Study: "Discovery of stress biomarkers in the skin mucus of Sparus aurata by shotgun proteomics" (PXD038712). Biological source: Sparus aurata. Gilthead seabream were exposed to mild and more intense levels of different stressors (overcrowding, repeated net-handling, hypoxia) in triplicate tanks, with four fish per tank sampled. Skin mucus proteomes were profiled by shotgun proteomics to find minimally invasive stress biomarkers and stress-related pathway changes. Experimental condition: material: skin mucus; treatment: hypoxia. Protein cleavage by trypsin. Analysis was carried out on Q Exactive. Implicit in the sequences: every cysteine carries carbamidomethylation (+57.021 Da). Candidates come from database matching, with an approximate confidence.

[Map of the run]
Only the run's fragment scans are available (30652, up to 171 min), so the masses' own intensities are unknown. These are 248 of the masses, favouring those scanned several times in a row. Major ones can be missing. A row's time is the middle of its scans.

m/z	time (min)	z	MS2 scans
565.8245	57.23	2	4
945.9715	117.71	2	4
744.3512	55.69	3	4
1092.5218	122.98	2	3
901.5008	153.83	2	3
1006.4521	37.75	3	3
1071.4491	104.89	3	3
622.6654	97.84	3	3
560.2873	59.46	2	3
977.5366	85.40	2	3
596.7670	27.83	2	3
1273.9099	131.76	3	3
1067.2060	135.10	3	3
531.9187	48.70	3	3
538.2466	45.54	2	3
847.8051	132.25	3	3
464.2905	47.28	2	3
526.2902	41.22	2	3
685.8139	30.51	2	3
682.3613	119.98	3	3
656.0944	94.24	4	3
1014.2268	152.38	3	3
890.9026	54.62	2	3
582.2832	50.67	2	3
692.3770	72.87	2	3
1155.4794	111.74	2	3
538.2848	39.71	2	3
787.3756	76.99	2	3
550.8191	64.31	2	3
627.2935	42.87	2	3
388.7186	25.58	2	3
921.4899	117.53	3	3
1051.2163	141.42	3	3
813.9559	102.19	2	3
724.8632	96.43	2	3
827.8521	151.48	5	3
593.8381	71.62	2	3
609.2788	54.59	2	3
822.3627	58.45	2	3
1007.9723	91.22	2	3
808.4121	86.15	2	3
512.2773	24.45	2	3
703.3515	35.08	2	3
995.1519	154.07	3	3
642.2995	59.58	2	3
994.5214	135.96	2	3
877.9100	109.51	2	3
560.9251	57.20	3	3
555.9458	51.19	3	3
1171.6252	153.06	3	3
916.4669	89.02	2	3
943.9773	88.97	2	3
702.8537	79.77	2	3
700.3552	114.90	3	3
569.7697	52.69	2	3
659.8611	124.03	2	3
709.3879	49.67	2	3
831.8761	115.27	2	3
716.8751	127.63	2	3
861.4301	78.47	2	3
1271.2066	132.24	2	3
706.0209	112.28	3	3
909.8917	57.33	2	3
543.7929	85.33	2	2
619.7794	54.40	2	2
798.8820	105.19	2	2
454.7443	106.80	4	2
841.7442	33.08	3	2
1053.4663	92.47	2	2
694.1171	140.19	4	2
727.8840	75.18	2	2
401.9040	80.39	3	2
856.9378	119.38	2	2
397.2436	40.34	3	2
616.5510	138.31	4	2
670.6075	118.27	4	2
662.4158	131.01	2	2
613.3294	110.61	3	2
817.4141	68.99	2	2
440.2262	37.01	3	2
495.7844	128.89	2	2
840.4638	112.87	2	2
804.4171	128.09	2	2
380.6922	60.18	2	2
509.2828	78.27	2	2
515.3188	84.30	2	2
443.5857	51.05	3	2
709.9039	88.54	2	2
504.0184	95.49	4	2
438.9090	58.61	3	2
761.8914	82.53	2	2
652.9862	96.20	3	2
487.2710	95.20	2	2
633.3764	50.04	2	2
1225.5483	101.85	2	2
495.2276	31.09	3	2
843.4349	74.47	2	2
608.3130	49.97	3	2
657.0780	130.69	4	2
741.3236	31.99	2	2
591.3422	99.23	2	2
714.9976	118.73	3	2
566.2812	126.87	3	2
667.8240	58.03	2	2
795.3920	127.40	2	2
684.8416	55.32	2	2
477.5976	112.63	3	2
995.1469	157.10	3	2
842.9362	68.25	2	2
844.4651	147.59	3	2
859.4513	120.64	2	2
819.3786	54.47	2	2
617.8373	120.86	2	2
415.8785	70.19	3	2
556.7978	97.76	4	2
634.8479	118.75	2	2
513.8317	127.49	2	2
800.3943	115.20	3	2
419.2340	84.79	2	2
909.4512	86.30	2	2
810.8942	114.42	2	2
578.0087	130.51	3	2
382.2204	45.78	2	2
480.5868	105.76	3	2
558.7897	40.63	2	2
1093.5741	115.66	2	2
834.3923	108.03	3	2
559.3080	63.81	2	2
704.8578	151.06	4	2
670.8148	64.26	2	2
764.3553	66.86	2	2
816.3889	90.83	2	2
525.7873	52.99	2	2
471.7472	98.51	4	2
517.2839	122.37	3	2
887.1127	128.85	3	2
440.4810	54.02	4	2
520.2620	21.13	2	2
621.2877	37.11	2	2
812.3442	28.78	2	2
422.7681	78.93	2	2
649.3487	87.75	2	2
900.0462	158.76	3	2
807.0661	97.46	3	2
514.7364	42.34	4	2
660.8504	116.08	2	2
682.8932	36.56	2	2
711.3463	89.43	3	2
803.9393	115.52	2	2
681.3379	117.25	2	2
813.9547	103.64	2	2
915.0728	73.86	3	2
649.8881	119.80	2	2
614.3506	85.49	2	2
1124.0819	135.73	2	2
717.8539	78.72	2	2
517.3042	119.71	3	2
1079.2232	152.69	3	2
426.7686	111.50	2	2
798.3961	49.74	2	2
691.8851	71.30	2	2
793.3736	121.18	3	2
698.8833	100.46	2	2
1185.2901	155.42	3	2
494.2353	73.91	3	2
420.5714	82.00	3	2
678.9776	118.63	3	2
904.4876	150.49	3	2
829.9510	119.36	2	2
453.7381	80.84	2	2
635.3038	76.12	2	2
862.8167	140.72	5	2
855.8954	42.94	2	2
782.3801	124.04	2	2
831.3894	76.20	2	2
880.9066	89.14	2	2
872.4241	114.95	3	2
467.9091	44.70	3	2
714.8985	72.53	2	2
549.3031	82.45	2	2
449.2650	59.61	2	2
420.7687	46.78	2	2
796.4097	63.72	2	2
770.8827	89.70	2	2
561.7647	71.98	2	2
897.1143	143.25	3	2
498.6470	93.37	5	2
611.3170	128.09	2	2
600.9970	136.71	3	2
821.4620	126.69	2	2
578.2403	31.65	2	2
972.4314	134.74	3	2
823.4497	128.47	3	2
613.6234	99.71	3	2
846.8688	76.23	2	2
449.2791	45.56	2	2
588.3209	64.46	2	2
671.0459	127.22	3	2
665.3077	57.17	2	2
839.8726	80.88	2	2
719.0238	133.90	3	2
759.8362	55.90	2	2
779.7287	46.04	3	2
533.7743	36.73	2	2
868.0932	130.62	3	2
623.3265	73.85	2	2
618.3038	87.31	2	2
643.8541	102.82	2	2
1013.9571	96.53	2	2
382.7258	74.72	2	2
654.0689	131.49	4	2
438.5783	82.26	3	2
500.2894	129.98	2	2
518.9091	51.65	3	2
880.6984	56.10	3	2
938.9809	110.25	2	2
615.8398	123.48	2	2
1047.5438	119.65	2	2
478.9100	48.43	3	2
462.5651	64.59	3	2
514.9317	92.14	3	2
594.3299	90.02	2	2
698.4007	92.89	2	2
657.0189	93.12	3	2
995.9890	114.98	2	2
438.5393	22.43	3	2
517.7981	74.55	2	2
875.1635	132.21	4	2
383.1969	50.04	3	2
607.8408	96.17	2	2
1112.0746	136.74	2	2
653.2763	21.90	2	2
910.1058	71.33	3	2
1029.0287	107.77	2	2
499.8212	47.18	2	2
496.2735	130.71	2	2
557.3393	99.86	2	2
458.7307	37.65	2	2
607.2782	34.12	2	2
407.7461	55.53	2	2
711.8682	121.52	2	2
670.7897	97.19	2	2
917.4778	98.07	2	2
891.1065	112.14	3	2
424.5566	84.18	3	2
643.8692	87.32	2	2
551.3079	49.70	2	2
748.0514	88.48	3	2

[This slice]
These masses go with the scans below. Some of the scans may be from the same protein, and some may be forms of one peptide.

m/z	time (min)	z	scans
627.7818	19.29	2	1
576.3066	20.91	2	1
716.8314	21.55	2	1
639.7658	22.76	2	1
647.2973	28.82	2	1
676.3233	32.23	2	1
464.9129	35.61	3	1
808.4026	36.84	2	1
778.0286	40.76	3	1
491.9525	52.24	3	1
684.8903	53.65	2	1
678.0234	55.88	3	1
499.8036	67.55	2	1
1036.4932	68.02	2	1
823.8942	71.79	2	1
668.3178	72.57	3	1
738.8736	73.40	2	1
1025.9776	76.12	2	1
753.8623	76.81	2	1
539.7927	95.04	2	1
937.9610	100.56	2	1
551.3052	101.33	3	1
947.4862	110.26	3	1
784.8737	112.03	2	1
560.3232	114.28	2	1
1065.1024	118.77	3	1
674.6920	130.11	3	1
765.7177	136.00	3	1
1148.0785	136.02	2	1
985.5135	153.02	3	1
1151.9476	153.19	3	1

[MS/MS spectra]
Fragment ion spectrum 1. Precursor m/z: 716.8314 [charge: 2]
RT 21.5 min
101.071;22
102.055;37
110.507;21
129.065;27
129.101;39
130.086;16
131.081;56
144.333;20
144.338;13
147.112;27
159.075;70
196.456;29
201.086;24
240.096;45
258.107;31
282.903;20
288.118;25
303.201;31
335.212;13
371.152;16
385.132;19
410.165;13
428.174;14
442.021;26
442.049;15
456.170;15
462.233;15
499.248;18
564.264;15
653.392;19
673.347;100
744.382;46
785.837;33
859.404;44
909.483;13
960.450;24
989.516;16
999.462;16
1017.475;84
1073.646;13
Assignments: 147.112 y1 +K, 303.201 y3 +GV, 673.347 y7, 744.382 y8 +A, 859.404 y9 +D, 960.450 y10 +T, 1017.475 y11 +G, 159.075 b2 +SA, 288.118 b3 +E, 129.101 y1-H2O, 130.086 y1-NH3, 999.462 y11-H2O, 564.264 y12-H2O 2+, 456.170 b5-NH3, 131.081 a2, 201.086 internal AE, 240.096 internal EQ-H2O, 258.107 internal EQ, 371.152 internal DAPS, 428.174 internal PSADG, 101.071 Q immonium, 102.055 E immonium
Top candidate: SAEQGTDAPSADGVK (0.99)

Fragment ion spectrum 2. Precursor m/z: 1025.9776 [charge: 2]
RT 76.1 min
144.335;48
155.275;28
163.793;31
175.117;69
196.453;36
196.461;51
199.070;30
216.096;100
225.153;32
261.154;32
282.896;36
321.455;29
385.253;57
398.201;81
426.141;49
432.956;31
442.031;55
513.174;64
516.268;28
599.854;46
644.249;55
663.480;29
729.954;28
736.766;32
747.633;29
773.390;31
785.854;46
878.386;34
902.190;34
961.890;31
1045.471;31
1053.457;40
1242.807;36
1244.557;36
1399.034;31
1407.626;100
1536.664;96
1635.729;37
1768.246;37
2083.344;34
Assignments: 175.117 y1 +R, 385.253 y3 +PL, 773.390 y7, 1244.557 y11, 1407.626 y12 +Y, 1536.664 y13 +E, 1635.729 y14 +V, 216.096 b2 +SQ, 199.070 b2-NH3, 398.201 b4-H2O
Top candidate: SQVTVEYQDNNGAMEPLR (0.90)

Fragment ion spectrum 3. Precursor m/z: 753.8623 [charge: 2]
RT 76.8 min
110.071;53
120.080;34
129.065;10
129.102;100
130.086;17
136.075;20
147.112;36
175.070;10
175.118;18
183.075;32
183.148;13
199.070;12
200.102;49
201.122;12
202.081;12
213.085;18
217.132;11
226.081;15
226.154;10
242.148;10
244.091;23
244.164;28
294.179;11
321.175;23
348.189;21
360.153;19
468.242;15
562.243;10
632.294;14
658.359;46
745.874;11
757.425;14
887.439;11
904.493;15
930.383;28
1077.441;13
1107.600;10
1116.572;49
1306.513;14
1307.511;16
Assignments: 175.118 y1 +R, 658.359 y6, 757.425 y7 +V, 904.493 y8 +F, 1116.572 y10 +PD, 175.070 b2 +SS, 244.091 b3-H2O, 242.148 internal GLA, 360.153 internal PDF, 120.080 F immonium
Top candidate: SSSEPDFVGLANQR (0.90)

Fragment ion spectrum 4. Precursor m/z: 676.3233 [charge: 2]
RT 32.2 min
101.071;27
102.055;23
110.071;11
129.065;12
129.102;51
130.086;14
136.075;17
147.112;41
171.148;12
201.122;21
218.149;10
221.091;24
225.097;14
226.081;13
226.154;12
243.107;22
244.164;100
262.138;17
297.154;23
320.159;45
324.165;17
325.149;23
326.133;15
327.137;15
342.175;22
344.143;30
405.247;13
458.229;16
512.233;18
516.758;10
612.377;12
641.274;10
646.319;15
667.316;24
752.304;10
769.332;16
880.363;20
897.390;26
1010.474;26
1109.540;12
Assignments: 147.112 y1 +K, 262.138 y2 +D, 512.233 y4 +SY, 641.274 y5 +E, 769.332 y6 +Q, 897.390 y7 +Q, 1010.474 y8 +I, 1109.540 y9 +V, 243.107 b2 +QN, 342.175 b3 +V, 129.102 y1-H2O, 130.086 y1-NH3, 752.304 y6-NH3, 880.363 y7-NH3, 225.097 b2-H2O, 226.081 b2-NH3, 324.165 b3-H2O, 325.149 b3-NH3, 101.071 a1, 667.316 parent-H2O 2+, 102.055 E immonium, 136.075 Y immonium
Top candidate: QNVIQQESYDK (0.90)

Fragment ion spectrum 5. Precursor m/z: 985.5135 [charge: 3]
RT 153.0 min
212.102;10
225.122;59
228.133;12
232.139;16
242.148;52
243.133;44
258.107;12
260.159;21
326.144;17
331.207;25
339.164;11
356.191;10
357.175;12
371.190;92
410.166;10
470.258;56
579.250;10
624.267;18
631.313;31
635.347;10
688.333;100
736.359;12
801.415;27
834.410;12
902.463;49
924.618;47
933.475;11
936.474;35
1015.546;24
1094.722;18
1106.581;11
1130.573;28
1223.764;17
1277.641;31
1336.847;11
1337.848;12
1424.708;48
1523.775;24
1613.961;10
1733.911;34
Assignments: 232.139 y2 +GR, 331.207 y3 +V, 631.313 y6 +GQD, 688.333 y7 +G, 801.415 y8 +I, 902.463 y9 +T, 1015.546 y10 +I, 1130.573 y11 +D, 1277.641 y12 +F, 1424.708 y13 +F, 1523.775 y14 +V, 1733.911 y16 +PI, 243.133 b2 +(ac)-SI, 371.190 b3 +Q, 470.258 b4 +V, 225.122 b2-H2O, 212.102 internal NP, 228.133 internal QV, 242.148 internal IQ, 326.144 internal NPN, 356.191 internal QVQ, 410.166 internal FFD, 624.267 internal PSNPNN, 635.347 internal PNNPIV
Top candidate: (ac)-SIQVQPSNPNNPIVFFDITIGGQDVGR (0.90)

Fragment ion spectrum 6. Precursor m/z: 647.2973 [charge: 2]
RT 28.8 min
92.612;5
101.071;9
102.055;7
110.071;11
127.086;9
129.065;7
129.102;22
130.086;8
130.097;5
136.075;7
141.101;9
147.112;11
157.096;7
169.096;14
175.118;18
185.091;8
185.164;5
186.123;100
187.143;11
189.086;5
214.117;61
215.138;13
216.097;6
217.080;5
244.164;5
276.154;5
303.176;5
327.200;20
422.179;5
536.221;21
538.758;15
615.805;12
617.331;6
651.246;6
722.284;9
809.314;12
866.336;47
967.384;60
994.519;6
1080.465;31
Assignments: 175.118 y1 +R, 422.179 y3 +SC, 536.221 y4 +N, 651.246 y5 +D, 722.284 y6 +A, 809.314 y7 +S, 866.336 y8 +G, 967.384 y9 +T, 1080.465 y10 +L, 214.117 b2 +NV, 327.200 b3 +L, 186.123 a2, 187.143 internal LT-CO, 215.138 internal LT, 216.097 internal GSA
Top candidate: NVLTGSADNSCR (0.99)

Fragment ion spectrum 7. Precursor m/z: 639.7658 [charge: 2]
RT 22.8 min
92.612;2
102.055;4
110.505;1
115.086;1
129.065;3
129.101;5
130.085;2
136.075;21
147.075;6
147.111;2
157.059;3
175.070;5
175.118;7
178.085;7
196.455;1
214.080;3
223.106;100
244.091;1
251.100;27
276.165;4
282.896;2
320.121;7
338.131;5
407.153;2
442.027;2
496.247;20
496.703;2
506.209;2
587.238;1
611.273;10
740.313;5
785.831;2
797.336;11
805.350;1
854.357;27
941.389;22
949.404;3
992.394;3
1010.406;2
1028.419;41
Assignments: 175.118 y1 +R, 276.165 y2 +T, 496.247 y4 +GY, 611.273 y5 +D, 740.313 y6 +E, 797.336 y7 +G, 854.357 y8 +G, 941.389 y9 +S, 1028.419 y10 +S, 251.100 b2 +SY, 338.131 b3 +S, 1010.406 y10-H2O, 587.238 y11-H2O 2+, 320.121 b3-H2O, 407.153 b4-H2O, 223.106 a2, 147.075 internal SS-CO, 157.059 internal SS-H2O, 175.070 internal SS, 244.091 internal GGE, 102.055 E immonium, 136.075 Y immonium
Top candidate: SYSSGGEDGYTR (0.99)

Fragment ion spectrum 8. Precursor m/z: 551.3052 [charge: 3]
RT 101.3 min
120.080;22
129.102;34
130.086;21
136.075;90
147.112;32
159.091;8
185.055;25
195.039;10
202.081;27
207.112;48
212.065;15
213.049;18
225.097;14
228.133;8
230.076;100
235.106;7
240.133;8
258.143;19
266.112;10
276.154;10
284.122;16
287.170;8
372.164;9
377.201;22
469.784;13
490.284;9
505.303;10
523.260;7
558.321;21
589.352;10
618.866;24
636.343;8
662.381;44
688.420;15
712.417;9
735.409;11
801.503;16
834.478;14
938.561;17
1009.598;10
Assignments: 147.112 y1 +K, 276.154 y2 +E, 377.201 y3 +T, 490.284 y4 +I, 589.352 y5 +V, 688.420 y6 +V, 801.503 y7 +L, 938.561 y8 +H, 469.784 y8 2+, 1009.598 y9 +A, 505.303 y9 2+, 618.866 y12 2+ +GGI, 662.381 y13 2+ +S, 230.076 b2 +DN, 129.102 y1-H2O, 130.086 y1-NH3, 258.143 y2-H2O, 212.065 b2-H2O, 213.049 b2-NH3, 202.081 a2, 228.133 internal GGI
Top candidate: DNVSGGIAHLVVITEK (0.99)

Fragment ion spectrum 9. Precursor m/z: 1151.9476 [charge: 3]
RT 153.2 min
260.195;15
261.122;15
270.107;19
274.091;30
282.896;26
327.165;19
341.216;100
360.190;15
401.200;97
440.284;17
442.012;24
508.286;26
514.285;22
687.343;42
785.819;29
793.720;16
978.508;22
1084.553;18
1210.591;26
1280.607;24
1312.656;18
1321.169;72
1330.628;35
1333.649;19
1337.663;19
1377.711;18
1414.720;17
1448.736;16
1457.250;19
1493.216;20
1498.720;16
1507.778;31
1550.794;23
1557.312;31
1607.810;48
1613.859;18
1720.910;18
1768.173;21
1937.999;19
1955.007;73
Assignments: no ion series assigned
Top candidate: none found

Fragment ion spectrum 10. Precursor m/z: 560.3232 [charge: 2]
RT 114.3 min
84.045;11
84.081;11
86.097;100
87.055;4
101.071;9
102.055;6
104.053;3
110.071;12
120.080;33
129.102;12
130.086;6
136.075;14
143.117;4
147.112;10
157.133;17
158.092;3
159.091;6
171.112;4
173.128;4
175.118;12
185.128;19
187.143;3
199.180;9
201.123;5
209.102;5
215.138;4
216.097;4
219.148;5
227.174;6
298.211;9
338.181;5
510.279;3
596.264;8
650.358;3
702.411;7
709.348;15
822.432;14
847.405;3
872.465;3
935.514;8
Assignments: 175.118 y1 +R, 338.181 y2 +Y, 596.264 y4 +EE, 709.348 y5 +L, 822.432 y6 +L, 935.514 y7 +L, 185.128 b2 +AL, 298.211 b3 +L, 158.092 y1-NH3, 157.133 a2, 199.180 internal LL-CO, 227.174 internal LL, 84.045 E-H2O immonium, 86.097 L/I immonium, 102.055 E immonium, 136.075 Y immonium
Top candidate: ALLLLEEYR (0.99)

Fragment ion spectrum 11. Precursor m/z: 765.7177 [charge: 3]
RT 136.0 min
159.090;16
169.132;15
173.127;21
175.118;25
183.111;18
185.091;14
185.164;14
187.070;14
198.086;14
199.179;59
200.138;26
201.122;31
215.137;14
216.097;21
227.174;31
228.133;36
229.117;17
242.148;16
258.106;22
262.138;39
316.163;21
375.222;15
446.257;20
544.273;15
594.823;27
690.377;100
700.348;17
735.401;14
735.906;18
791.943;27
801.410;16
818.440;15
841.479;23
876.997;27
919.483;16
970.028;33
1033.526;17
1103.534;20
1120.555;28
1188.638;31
Assignments: 262.138 y2 +DK, 375.222 y3 +I, 446.257 y4 +A, 690.377 y6 +PF, 818.440 y7 +Q, 919.483 y8 +T, 1033.526 y9 +N, 1120.555 y10 +S, 227.174 b2 +LL, 700.348 b7, 801.410 y7-NH3, 1103.534 y10-NH3, 199.179 a2, 173.127 internal LS-CO, 183.111 internal LS-H2O, 198.086 internal SQ-H2O, 201.122 internal LS, 216.097 internal SQ, 229.117 internal ID, 242.148 internal QL, 316.163 internal PFA, 544.273 internal PFAID
Top candidate: LLGSEAEFSQLSNTQPFAIDK (0.90)

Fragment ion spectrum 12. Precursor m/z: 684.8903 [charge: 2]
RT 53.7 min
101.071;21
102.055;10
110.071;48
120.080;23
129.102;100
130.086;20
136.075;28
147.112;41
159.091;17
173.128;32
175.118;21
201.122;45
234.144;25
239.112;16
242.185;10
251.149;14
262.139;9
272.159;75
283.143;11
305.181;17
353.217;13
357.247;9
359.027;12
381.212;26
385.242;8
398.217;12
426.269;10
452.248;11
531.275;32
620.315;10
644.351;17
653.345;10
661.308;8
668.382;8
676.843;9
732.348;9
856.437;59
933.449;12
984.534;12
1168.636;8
Assignments: 147.112 y1 +K, 531.275 y5, 856.437 y8 +PDI, 984.534 y9 +K, 201.122 b2 +SI, 272.159 b3 +A, 385.242 b4 +L, 129.102 y1-H2O, 130.086 y1-NH3, 173.128 a2, 357.247 a4, 102.055 E immonium
Top candidate: SIALKPDIPSAEK (0.99)

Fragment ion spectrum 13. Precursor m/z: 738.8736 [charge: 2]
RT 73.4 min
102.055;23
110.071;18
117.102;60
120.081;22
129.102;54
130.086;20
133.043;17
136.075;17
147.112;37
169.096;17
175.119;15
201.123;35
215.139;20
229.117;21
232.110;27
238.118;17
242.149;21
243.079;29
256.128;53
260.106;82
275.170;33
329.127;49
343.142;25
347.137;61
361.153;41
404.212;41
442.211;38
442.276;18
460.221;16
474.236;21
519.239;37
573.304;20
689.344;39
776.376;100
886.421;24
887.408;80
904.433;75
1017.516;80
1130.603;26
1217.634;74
Assignments: 147.112 y1 +K, 275.170 y3 +GA, 404.212 y4 +E, 519.239 y5 +D, 689.344 y7 +GL, 776.376 y8 +S, 904.433 y9 +Q, 1017.516 y10 +I, 1130.603 y11 +L, 1217.634 y12 +S, 260.106 b2 +VC, 347.137 b3 +S, 460.221 b4 +L, 573.304 b5 +I, 129.102 y1-H2O, 130.086 y1-NH3, 201.123 y2-NH3, 886.421 y9-H2O, 887.408 y9-NH3, 329.127 b3-H2O, 442.211 b4-H2O, 232.110 a2, 229.117 internal LD, 242.149 internal IQ, 343.142 internal CSL-H2O, 361.153 internal CSL, 474.236 internal CSLI, 102.055 E immonium, 133.043 C(cam) immonium
Top candidate: VCSLIQSGLDEGAK (0.99)

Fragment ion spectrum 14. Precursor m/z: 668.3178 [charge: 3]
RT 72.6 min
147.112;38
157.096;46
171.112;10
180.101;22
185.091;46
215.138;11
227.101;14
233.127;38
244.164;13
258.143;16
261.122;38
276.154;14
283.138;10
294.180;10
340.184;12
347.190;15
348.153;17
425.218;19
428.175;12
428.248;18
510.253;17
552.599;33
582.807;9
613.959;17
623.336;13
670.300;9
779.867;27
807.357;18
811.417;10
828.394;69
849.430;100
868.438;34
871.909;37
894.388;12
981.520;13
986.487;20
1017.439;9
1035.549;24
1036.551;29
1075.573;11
Assignments: 147.112 y1 +K, 276.154 y2 +E, 347.190 y3 +A, 510.253 y4 +Y, 623.336 y5 +I, 849.430 y7 +PE, 425.218 y7 2+, 986.487 y8 +H, 779.867 y13 2+, 828.394 y14 2+ +P, 552.599 y14 3+, 871.909 y15 2+ +S, 613.959 y16 3+ +P, 261.122 b2 +YP, 348.153 b3 +S, 1017.439 b9, 258.143 y2-H2O, 233.127 a2, 157.096 internal PS-CO, 185.091 internal PS, 227.101 internal PE, 340.184 internal PEI, 428.175 internal PSQD, 670.300 internal PSQDEL
Top candidate: YPSPSQDELHPEIYAEK (0.99)

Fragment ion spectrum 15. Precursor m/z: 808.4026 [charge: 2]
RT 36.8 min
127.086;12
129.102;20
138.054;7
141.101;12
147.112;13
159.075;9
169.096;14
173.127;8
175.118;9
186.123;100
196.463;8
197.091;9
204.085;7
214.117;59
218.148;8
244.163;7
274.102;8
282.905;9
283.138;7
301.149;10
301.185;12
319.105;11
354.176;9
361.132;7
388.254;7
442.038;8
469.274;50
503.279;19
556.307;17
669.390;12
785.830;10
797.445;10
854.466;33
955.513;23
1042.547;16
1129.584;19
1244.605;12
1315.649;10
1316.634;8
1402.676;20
Assignments: 147.112 y1 +K, 244.163 y2 +P, 301.185 y3 +G, 469.274 y5 +PA, 556.307 y6 +S, 669.390 y7 +L, 797.445 y9 +GA, 854.466 y10 +G, 955.513 y11 +T, 1042.547 y12 +S, 1129.584 y13 +S, 1244.605 y14 +D, 1315.649 y15 +A, 1402.676 y16 +S, 214.117 b2 +NV, 301.149 b3 +S, 129.102 y1-H2O, 197.091 b2-NH3, 283.138 b3-H2O, 354.176 b4-H2O, 186.123 a2, 141.101 internal PA-CO, 159.075 internal SA, 169.096 internal PA, 274.102 internal SAD, 361.132 internal SADS
Top candidate: NVSADSSTGGALSPAGPK (0.99)

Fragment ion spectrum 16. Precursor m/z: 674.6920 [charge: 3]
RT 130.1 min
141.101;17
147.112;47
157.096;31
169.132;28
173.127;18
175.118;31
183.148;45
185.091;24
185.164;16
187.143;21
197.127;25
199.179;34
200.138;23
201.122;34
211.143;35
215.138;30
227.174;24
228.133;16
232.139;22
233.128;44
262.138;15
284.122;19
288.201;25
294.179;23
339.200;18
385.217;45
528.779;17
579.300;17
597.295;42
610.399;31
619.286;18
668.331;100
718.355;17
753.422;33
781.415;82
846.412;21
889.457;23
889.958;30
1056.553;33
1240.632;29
Assignments: 147.112 y1 +K, 262.138 y2 +D, 619.286 y5 +IED, 718.355 y6 +V, 846.412 y7 +Q, 1056.553 y9 +PI, 528.779 y9 2+, 1240.632 y11 +PS, 385.217 b3 +RLD, 597.295 b5 +PD, 668.331 b6 +A, 781.415 b7 +I, 753.422 a7, 157.096 internal PS-CO, 183.148 internal IP-CO, 185.091 internal PS, 200.138 internal QV-CO, 211.143 internal IP, 228.133 internal QV, 284.122 internal PDA, 339.200 internal PIQ
Top candidate: RLDPDAIPSPIQVIEDDK picked at isotope +1 (0.90)

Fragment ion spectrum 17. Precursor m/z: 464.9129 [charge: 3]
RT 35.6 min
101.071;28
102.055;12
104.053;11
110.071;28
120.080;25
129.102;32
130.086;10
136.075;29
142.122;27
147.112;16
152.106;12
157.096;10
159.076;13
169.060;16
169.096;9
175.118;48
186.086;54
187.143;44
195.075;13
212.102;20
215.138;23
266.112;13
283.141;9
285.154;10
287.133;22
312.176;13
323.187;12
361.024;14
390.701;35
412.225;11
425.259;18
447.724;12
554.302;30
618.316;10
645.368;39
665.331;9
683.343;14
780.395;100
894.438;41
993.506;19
Assignments: 175.118 y1 +R, 312.176 y2 +H, 425.259 y3 +L, 554.302 y4 +E, 683.343 y5 +E, 780.395 y6 +P, 390.701 y6 2+, 894.438 y7 +N, 447.724 y7 2+, 993.506 y8 +V, 215.138 b2 +LT, 665.331 y5-H2O, 187.143 a2, 159.076 internal TG, 186.086 internal GQ, 212.102 internal NP, 285.154 internal GQV, 287.133 internal TGQ, 101.071 Q immonium, 102.055 E immonium, 110.071 H immonium
Top candidate: LTGQVNPEELHR (0.99)

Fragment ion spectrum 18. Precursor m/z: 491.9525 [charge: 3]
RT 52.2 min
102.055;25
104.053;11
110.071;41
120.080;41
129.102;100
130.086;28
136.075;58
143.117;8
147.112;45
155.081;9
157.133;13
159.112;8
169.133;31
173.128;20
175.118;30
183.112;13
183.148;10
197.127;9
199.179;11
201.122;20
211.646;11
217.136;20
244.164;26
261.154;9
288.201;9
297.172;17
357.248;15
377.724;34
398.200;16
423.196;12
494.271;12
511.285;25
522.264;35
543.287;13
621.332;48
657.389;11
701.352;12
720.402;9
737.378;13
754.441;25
Assignments: 147.112 y1 +K, 244.164 y2 +P, 357.248 y3 +L, 657.389 y6 +GDK, 754.441 y7 +P, 377.724 y7 2+, 423.196 b4, 522.264 b5 +V, 621.332 b6 +V, 720.402 b7 +V, 130.086 y1-NH3, 129.102 a2, 494.271 a5, 155.081 internal PG, 169.133 internal VP-CO, 197.127 internal VP, 398.200 internal PGDK, 511.285 internal PGDKL, 102.055 E immonium, 110.071 H immonium
Top candidate: GVEHVVVPGDKLPK (0.99)

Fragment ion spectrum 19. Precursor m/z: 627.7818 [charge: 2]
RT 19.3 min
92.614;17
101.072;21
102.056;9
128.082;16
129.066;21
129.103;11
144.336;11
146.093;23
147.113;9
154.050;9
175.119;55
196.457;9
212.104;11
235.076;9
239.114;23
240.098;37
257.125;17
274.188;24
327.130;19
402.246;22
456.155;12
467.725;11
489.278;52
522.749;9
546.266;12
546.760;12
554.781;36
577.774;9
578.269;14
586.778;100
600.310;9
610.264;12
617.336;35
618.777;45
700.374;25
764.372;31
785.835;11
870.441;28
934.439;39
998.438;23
Assignments: 175.119 y1 +R, 274.188 y2 +V, 402.246 y3 +Q, 489.278 y4 +S, 617.336 y5 +Q, 764.372 y6 +M(ox), 998.438 y8 +SM(ox), 257.125 b2 +QQ, 600.310 y5-NH3, 700.374 y6-CH4SO, 934.439 y8-CH4SO, 239.114 b2-H2O, 240.098 b2-NH3, 327.130 b3-NH3, 101.072 a1, 618.777 parent-H2O 2+, 235.076 internal SM(ox)
Top candidate: QQSM(ox)M(ox)QSQVR (0.99)

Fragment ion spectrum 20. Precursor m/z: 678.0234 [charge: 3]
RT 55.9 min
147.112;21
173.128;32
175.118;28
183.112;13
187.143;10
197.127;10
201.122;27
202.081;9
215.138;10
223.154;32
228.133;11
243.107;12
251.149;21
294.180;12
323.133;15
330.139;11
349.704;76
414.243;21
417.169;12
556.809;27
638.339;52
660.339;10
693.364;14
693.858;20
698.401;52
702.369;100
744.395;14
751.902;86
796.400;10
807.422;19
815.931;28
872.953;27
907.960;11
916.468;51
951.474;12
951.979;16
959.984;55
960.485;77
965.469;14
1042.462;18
Assignments: 175.118 y1 +R, 414.243 y4 +PAA, 698.401 y6 +QR, 349.704 y6 2+, 556.809 y10 2+, 638.339 y11 2+ +Y, 702.369 y12 2+ +Q, 751.902 y13 2+ +V, 815.931 y14 2+ +Q, 872.953 y15 2+ +N, 916.468 y16 2+ +S, 959.984 y17 2+ +S, 201.122 b2 +IS, 796.400 y7-NH3, 693.364 y12-H2O 2+, 693.858 y12-NH3 2+, 807.422 y14-NH3 2+, 907.960 y16-NH3 2+, 951.474 y17-NH3 2+, 183.112 b2-H2O, 173.128 a2, 202.081 internal SN, 228.133 internal QV, 243.107 internal NQ, 330.139 internal SNQ, 417.169 internal SSNQ, 951.979 y17-NH3 2+ iso1, 960.485 y17 2+ iso1
Top candidate: ISSNQVQYSVIDQRPAAR (0.99)

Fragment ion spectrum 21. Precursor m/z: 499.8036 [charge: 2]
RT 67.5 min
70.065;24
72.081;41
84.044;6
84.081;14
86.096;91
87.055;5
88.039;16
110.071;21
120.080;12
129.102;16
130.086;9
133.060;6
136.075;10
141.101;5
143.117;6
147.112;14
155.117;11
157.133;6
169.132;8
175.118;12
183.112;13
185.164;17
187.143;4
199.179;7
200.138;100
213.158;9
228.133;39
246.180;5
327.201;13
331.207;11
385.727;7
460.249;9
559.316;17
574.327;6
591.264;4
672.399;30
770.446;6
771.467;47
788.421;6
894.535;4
Assignments: 175.118 y1 +R, 331.207 y3 +GV, 460.249 y4 +E, 559.316 y5 +V, 672.399 y6 +L, 771.467 y7 +V, 228.133 b2 +NI, 327.201 b3 +V, 87.055 a1, 200.138 a2, 185.164 internal IV-CO, 213.158 internal IV, 72.081 V immonium, 84.044 E-H2O immonium, 86.096 L/I immonium
Top candidate: NIVLVEGVR (0.99)

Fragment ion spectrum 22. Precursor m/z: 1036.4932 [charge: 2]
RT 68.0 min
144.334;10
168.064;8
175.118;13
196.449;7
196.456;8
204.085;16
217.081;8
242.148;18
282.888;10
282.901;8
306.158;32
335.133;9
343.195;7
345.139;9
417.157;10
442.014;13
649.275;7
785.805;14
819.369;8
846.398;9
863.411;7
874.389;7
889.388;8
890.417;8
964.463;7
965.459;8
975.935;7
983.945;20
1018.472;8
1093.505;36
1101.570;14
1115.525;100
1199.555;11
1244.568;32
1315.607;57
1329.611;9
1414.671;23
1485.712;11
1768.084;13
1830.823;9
Assignments: 175.118 y1 +R, 649.275 y5, 890.417 y8 +AAV, 1018.472 y9 +Q, 1115.525 y10 +P, 1244.568 y11 +E, 1315.607 y12 +A, 1414.671 y13 +V, 1485.712 y14 +A, 1830.823 y17 +TDE, 242.148 b2 +LQ, 343.195 b3 +T, 217.081 internal TD, 345.139 internal QTD, 417.157 internal TDEA
Top candidate: LQTDEAVAEPQAAVEEESR (0.99)

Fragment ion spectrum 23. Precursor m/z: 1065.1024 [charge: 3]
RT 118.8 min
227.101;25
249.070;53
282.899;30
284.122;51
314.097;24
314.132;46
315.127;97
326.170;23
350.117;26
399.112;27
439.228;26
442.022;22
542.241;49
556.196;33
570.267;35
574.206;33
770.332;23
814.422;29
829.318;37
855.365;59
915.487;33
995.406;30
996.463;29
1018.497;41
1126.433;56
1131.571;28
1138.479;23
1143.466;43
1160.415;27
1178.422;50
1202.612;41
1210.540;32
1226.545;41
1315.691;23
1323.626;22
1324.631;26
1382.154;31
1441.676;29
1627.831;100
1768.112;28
Assignments: 249.070 y2 +DD, 350.117 y3 +T, 1178.422 y11, 574.206 b6, 770.332 b8 +PV, 1143.466 b11 +QNM, 1160.415 y11-H2O, 399.112 b4-NH3, 556.196 b6-H2O, 995.406 b10-NH3, 1126.433 b11-NH3, 284.122 internal DPA, 314.132 internal PES, 439.228 internal PVQN, 570.267 internal PVQNM
Top candidate: QGDDASPVQNMPESP(ox)IDTDPADATEEDTDD picked at isotope +2 (0.30) / QGDDASPVQNMP(ox)ESPIDTDPADATEEDTDD picked at isotope +2 (0.30)
These differ only in where the modification sits.

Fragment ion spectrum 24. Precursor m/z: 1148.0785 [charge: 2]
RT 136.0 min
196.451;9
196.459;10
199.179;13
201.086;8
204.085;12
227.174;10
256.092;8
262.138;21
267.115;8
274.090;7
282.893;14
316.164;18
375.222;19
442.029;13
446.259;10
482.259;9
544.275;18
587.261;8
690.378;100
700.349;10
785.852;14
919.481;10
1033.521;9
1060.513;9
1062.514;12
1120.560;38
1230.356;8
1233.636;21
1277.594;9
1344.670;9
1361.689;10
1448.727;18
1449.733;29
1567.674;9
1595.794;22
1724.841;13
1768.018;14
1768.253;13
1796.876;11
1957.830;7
Same neutral mass as scan 11, in a different charge state and at about the same time. Shared peaks include that scan's b7, y2, y3, y4, y6, y8, y9 and y10.
Assignments: 262.138 y2 +DK, 375.222 y3 +I, 446.259 y4 +A, 690.378 y6 +PF, 919.481 y8 +TQ, 1033.521 y9 +N, 1120.560 y10 +S, 1233.636 y11 +L, 1361.689 y12 +Q, 1448.727 y13 +S, 1595.794 y14 +F, 1724.841 y15 +E, 227.174 b2 +LL, 700.349 b7, 1062.514 b10 +FSQ, 1344.670 y12-NH3, 482.259 b5-H2O, 199.179 a2, 201.086 internal EA, 316.164 internal PFA, 544.275 internal PFAID, 1449.733 y13 iso1
Top candidate: LLGSEAEFSQLSNTQPFAIDK (0.99)

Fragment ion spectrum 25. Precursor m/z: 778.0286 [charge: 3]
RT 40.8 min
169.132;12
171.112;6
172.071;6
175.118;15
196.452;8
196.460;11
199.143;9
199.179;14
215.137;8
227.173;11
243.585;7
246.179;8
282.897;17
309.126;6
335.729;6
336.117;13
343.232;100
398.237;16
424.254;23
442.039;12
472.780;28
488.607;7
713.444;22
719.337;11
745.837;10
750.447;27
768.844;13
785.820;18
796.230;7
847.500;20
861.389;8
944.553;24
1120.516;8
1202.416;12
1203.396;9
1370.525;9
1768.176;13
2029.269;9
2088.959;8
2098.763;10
Assignments: 246.179 y2 +VK, 750.447 y7, 847.500 y8 +P, 424.254 y8 2+, 944.553 y9 +P, 472.780 y9 2+, 1202.416 b11
Top candidate: SNSQSDSHDDEVSPPPPNPVVK (0.60)

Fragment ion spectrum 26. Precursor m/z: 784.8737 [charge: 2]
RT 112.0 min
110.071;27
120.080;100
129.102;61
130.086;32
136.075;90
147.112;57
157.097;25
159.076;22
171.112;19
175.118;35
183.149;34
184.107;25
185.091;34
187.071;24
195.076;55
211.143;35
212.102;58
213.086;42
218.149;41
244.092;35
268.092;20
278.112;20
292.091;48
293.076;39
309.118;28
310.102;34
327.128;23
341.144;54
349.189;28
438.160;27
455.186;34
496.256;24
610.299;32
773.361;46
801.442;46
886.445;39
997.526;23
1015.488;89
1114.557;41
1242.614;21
Assignments: 147.112 y1 +K, 218.149 y2 +A, 349.189 y3 +M, 496.256 y4 +F, 610.299 y5 +N, 773.361 y6 +Y, 886.445 y7 +L, 1015.488 y8 +E, 1114.557 y9 +V, 1242.614 y10 +Q, 212.102 b2 +NP, 327.128 b3 +D, 455.186 b4 +Q, 129.102 y1-H2O, 130.086 y1-NH3, 195.076 b2-NH3, 309.118 b3-H2O, 310.102 b3-NH3, 438.160 b4-NH3, 184.107 a2, 185.091 internal PD-CO, 213.086 internal PD, 244.092 internal DQ, 278.112 internal YN, 341.144 internal PDQ, 120.080 F immonium, 136.075 Y immonium
Top candidate: NPDQVELYNFMAK (0.99)

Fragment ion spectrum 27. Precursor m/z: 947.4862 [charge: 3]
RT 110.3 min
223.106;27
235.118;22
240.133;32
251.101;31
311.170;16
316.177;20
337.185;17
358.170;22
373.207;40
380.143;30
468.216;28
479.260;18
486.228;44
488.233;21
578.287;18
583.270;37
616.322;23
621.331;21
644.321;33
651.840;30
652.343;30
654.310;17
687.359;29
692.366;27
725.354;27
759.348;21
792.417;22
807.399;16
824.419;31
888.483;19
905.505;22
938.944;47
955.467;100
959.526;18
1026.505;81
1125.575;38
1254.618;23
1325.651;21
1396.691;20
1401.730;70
Assignments: 373.207 y3 +PEK, 488.233 y4 +D, 644.321 y6 +GV, 759.348 y7 +N(deam), 955.467 y9 +PV, 1026.505 y10 +A, 1125.575 y11 +V, 1254.618 y12 +E, 1325.651 y13 +A, 1396.691 y14 +A, 358.170 b4, 486.228 b5 +Q, 725.354 b8 +PAA, 824.419 b9 +V, 468.216 b5-H2O, 807.399 b9-NH3, 240.133 internal PAA, 311.170 internal APAA, 337.185 internal PAPA, 479.260 internal PAPAAA, 583.270 internal PVN(deam)GVD
Top candidate: AANTQPAAVPAPAAAAAAAEVAPVN(deam)GVDPEK (0.99)

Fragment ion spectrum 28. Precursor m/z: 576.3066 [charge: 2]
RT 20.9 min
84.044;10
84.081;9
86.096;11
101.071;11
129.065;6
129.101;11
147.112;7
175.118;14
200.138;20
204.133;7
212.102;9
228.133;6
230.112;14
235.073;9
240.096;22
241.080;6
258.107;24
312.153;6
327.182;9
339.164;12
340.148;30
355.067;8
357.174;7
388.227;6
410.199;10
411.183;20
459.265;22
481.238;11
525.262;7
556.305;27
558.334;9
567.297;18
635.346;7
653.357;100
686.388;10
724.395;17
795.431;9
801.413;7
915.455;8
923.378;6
Assignments: 147.112 y1 +K, 204.133 y2 +G, 556.305 y6, 653.357 y7 +P, 327.182 y7 2+, 724.395 y8 +A, 795.431 y9 +A, 258.107 b2 +QE, 357.174 b3 +V, 129.101 y1-H2O, 635.346 y7-H2O, 240.096 b2-H2O, 241.080 b2-NH3, 339.164 b3-H2O, 340.148 b3-NH3, 410.199 b4-H2O, 411.183 b4-NH3, 481.238 b5-H2O, 101.071 a1, 230.112 a2, 567.297 parent-H2O 2+, 129.065 internal AG, 84.044 E-H2O immonium, 84.081 K-NH3 immonium
Top candidate: QEVAAPPPSAGK (0.99)
Apparently also in the isolation window: M(ox)SNDQVANVR, 2+, precursor 575.27. Ions: 175.118 y1, 235.073 b2, 388.227 y3, 459.265 y4, 558.334 y5, 686.388 y6, 801.413 y7, 915.455 y8

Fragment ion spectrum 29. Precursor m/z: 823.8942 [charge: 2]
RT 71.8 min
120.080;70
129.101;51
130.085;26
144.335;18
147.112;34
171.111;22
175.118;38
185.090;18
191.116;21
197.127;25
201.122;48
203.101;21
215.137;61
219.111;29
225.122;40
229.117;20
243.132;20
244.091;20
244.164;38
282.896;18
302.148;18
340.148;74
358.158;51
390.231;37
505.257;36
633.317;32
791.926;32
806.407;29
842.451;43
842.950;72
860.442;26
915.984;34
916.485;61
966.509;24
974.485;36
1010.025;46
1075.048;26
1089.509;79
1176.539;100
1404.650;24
Assignments: 147.112 y1 +K, 390.231 y4 +SGV, 505.257 y5 +D, 633.317 y6 +Q, 860.442 y8 +NL, 974.485 y9 +N, 1089.509 y10 +D, 1176.539 y11 +S, 1404.650 y13 +DL, 243.132 b2 +EL, 358.158 b3 +D, 129.101 y1-H2O, 130.085 y1-NH3, 225.122 b2-H2O, 340.148 b3-H2O, 215.137 a2, 201.122 internal LS, 229.117 internal LD, 244.091 internal QD
Top candidate: ELDLSDNNLQDSGVK (0.99)

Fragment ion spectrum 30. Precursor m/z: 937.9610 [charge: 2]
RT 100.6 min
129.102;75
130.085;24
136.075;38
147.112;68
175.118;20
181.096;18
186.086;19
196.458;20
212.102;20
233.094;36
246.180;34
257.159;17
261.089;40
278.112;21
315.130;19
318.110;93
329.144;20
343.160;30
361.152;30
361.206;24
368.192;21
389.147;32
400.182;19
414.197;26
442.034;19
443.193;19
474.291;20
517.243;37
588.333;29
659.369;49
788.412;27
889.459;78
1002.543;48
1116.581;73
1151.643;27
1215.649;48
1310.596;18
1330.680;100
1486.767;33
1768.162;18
Assignments: no ion series assigned
Top candidate: not identified

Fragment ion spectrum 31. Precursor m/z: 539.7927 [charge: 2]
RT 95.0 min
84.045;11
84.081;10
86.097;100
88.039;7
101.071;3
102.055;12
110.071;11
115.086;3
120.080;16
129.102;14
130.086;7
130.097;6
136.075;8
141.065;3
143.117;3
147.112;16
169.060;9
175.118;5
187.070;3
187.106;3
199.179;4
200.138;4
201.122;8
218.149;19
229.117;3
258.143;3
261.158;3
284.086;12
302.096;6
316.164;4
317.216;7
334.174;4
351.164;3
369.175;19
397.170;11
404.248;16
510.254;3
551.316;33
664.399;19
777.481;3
Assignments: 147.112 y1 +K, 218.149 y2 +A, 317.216 y3 +V, 404.248 y4 +S, 551.316 y5 +F, 664.399 y6 +L, 777.481 y7 +L, 187.070 b2 +EG, 302.096 b3 +D, 129.102 y1-H2O, 130.086 y1-NH3, 200.138 y2-H2O, 201.122 y2-NH3, 169.060 b2-H2O, 284.086 b3-H2O, 397.170 b4-H2O, 510.254 b5-H2O, 102.055 a1, 187.106 internal SV, 229.117 internal DL, 258.143 internal SVA, 261.158 internal LF, 316.164 internal FSV-H2O, 334.174 internal FSV, 84.045 E-H2O immonium, 84.081 K-NH3 immonium, 86.097 L/I immonium, 88.039 D immonium, 120.080 F immonium
Top candidate: EGDLLFSVAK (0.99)

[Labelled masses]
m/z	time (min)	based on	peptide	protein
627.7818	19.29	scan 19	QQSM(ox)M(ox)QSQVR	LASP1
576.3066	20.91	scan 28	QEVAAPPPSAGK	LASP1
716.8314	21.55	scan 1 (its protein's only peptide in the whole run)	SAEQGTDAPSADGVK	cdk5rap2 (rests on one peptide)
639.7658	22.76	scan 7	SYSSGGEDGYTR	EIF3I
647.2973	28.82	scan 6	NVLTGSADNSCR	EIF3I
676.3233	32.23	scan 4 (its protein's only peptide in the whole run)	QNVIQQESYDK	CARD domain-containing protein (A0A671Y640) (rests on one peptide)
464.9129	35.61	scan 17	LTGQVNPEELHR	blvra
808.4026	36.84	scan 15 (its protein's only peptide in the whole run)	NVSADSSTGGALSPAGPK	LARP4B (rests on one peptide)
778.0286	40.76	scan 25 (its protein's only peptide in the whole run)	SNSQSDSHDDEVSPPPPNPVVK (uncertain)	PRKAR1B, if the peptide is right (rests on one peptide)
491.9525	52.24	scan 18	GVEHVVVPGDKLPK	psmb12
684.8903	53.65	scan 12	SIALKPDIPSAEK	CD2AP
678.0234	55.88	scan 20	ISSNQVQYSVIDQRPAAR	Aldo-keto reductase family 1 member B7-like (A0A671VUF3)
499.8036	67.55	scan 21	NIVLVEGVR	HADHB
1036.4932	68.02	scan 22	LQTDEAVAEPQAAVEEESR	Ribosomal RNA processing protein 1 homolog B-like (A0A671XTA2)
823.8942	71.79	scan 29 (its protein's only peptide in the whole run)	ELDLSDNNLQDSGVK	NACHT domain-containing protein (A0A671VAD0) (rests on one peptide)
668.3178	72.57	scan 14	YPSPSQDELHPEIYAEK	Interferon-induced protein with tetratricopeptide repeats 1-like (A0A671URK2)
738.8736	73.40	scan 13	VCSLIQSGLDEGAK	ALDH6A1
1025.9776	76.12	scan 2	SQVTVEYQDNNGAMEPLR	mat2al
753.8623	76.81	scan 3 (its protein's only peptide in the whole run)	SSSEPDFVGLANQR	HEATR1 (rests on one peptide)
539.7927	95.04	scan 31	EGDLLFSVAK	EIF3I
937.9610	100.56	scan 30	unlabelled	-
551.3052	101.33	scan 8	DNVSGGIAHLVVITEK	psmb12
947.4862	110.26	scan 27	AANTQPAAVPAPAAAAAAAEVAPVN(deam)GVDPEK	MARS1
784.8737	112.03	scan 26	NPDQVELYNFMAK	MARS1
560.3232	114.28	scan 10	ALLLLEEYR	a variant or close relative of Disks large homolog 1 (A0A671YPS3)
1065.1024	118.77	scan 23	QGDDASPVQNMPESP(ox)IDTDPADATEEDTDD picked at isotope +2 (only a guess)	Alpha-synuclein-like (A0A671VE22), if the peptide is right
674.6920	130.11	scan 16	RLDPDAIPSPIQVIEDDK picked at isotope +1	sec24c
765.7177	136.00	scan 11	LLGSEAEFSQLSNTQPFAIDK	AGT
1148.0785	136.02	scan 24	LLGSEAEFSQLSNTQPFAIDK	AGT
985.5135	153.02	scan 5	(ac)-SIQVQPSNPNNPIVFFDITIGGQDVGR	PPIH
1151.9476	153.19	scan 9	unlabelled	-

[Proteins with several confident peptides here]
- Scans 6, 7 and 31: 3 peptides of Eukaryotic translation initiation factor 3 subunit I (EIF3I, A0A671THB7). These scans cover residues 21-30, 66-77 and 299-310 of its 325 residues.
- Scans 8 and 18: 2 peptides of proteasome endopeptidase complex (psmb12, A0A671XGN4). These scans cover residues 184-213 of its 217 residues.
- Scans 19 and 28: 2 peptides of LIM and SH3 domain protein 1 (LASP1, A0A671W8L0). These scans cover residues 76-85 and 168-179 of its 235 residues.
- Scans 26 and 27: 2 peptides of Methionine--tRNA ligase, cytoplasmic (MARS1, A0A671Y775). These scans cover residues 544-556 and 841-871 of its 931 residues.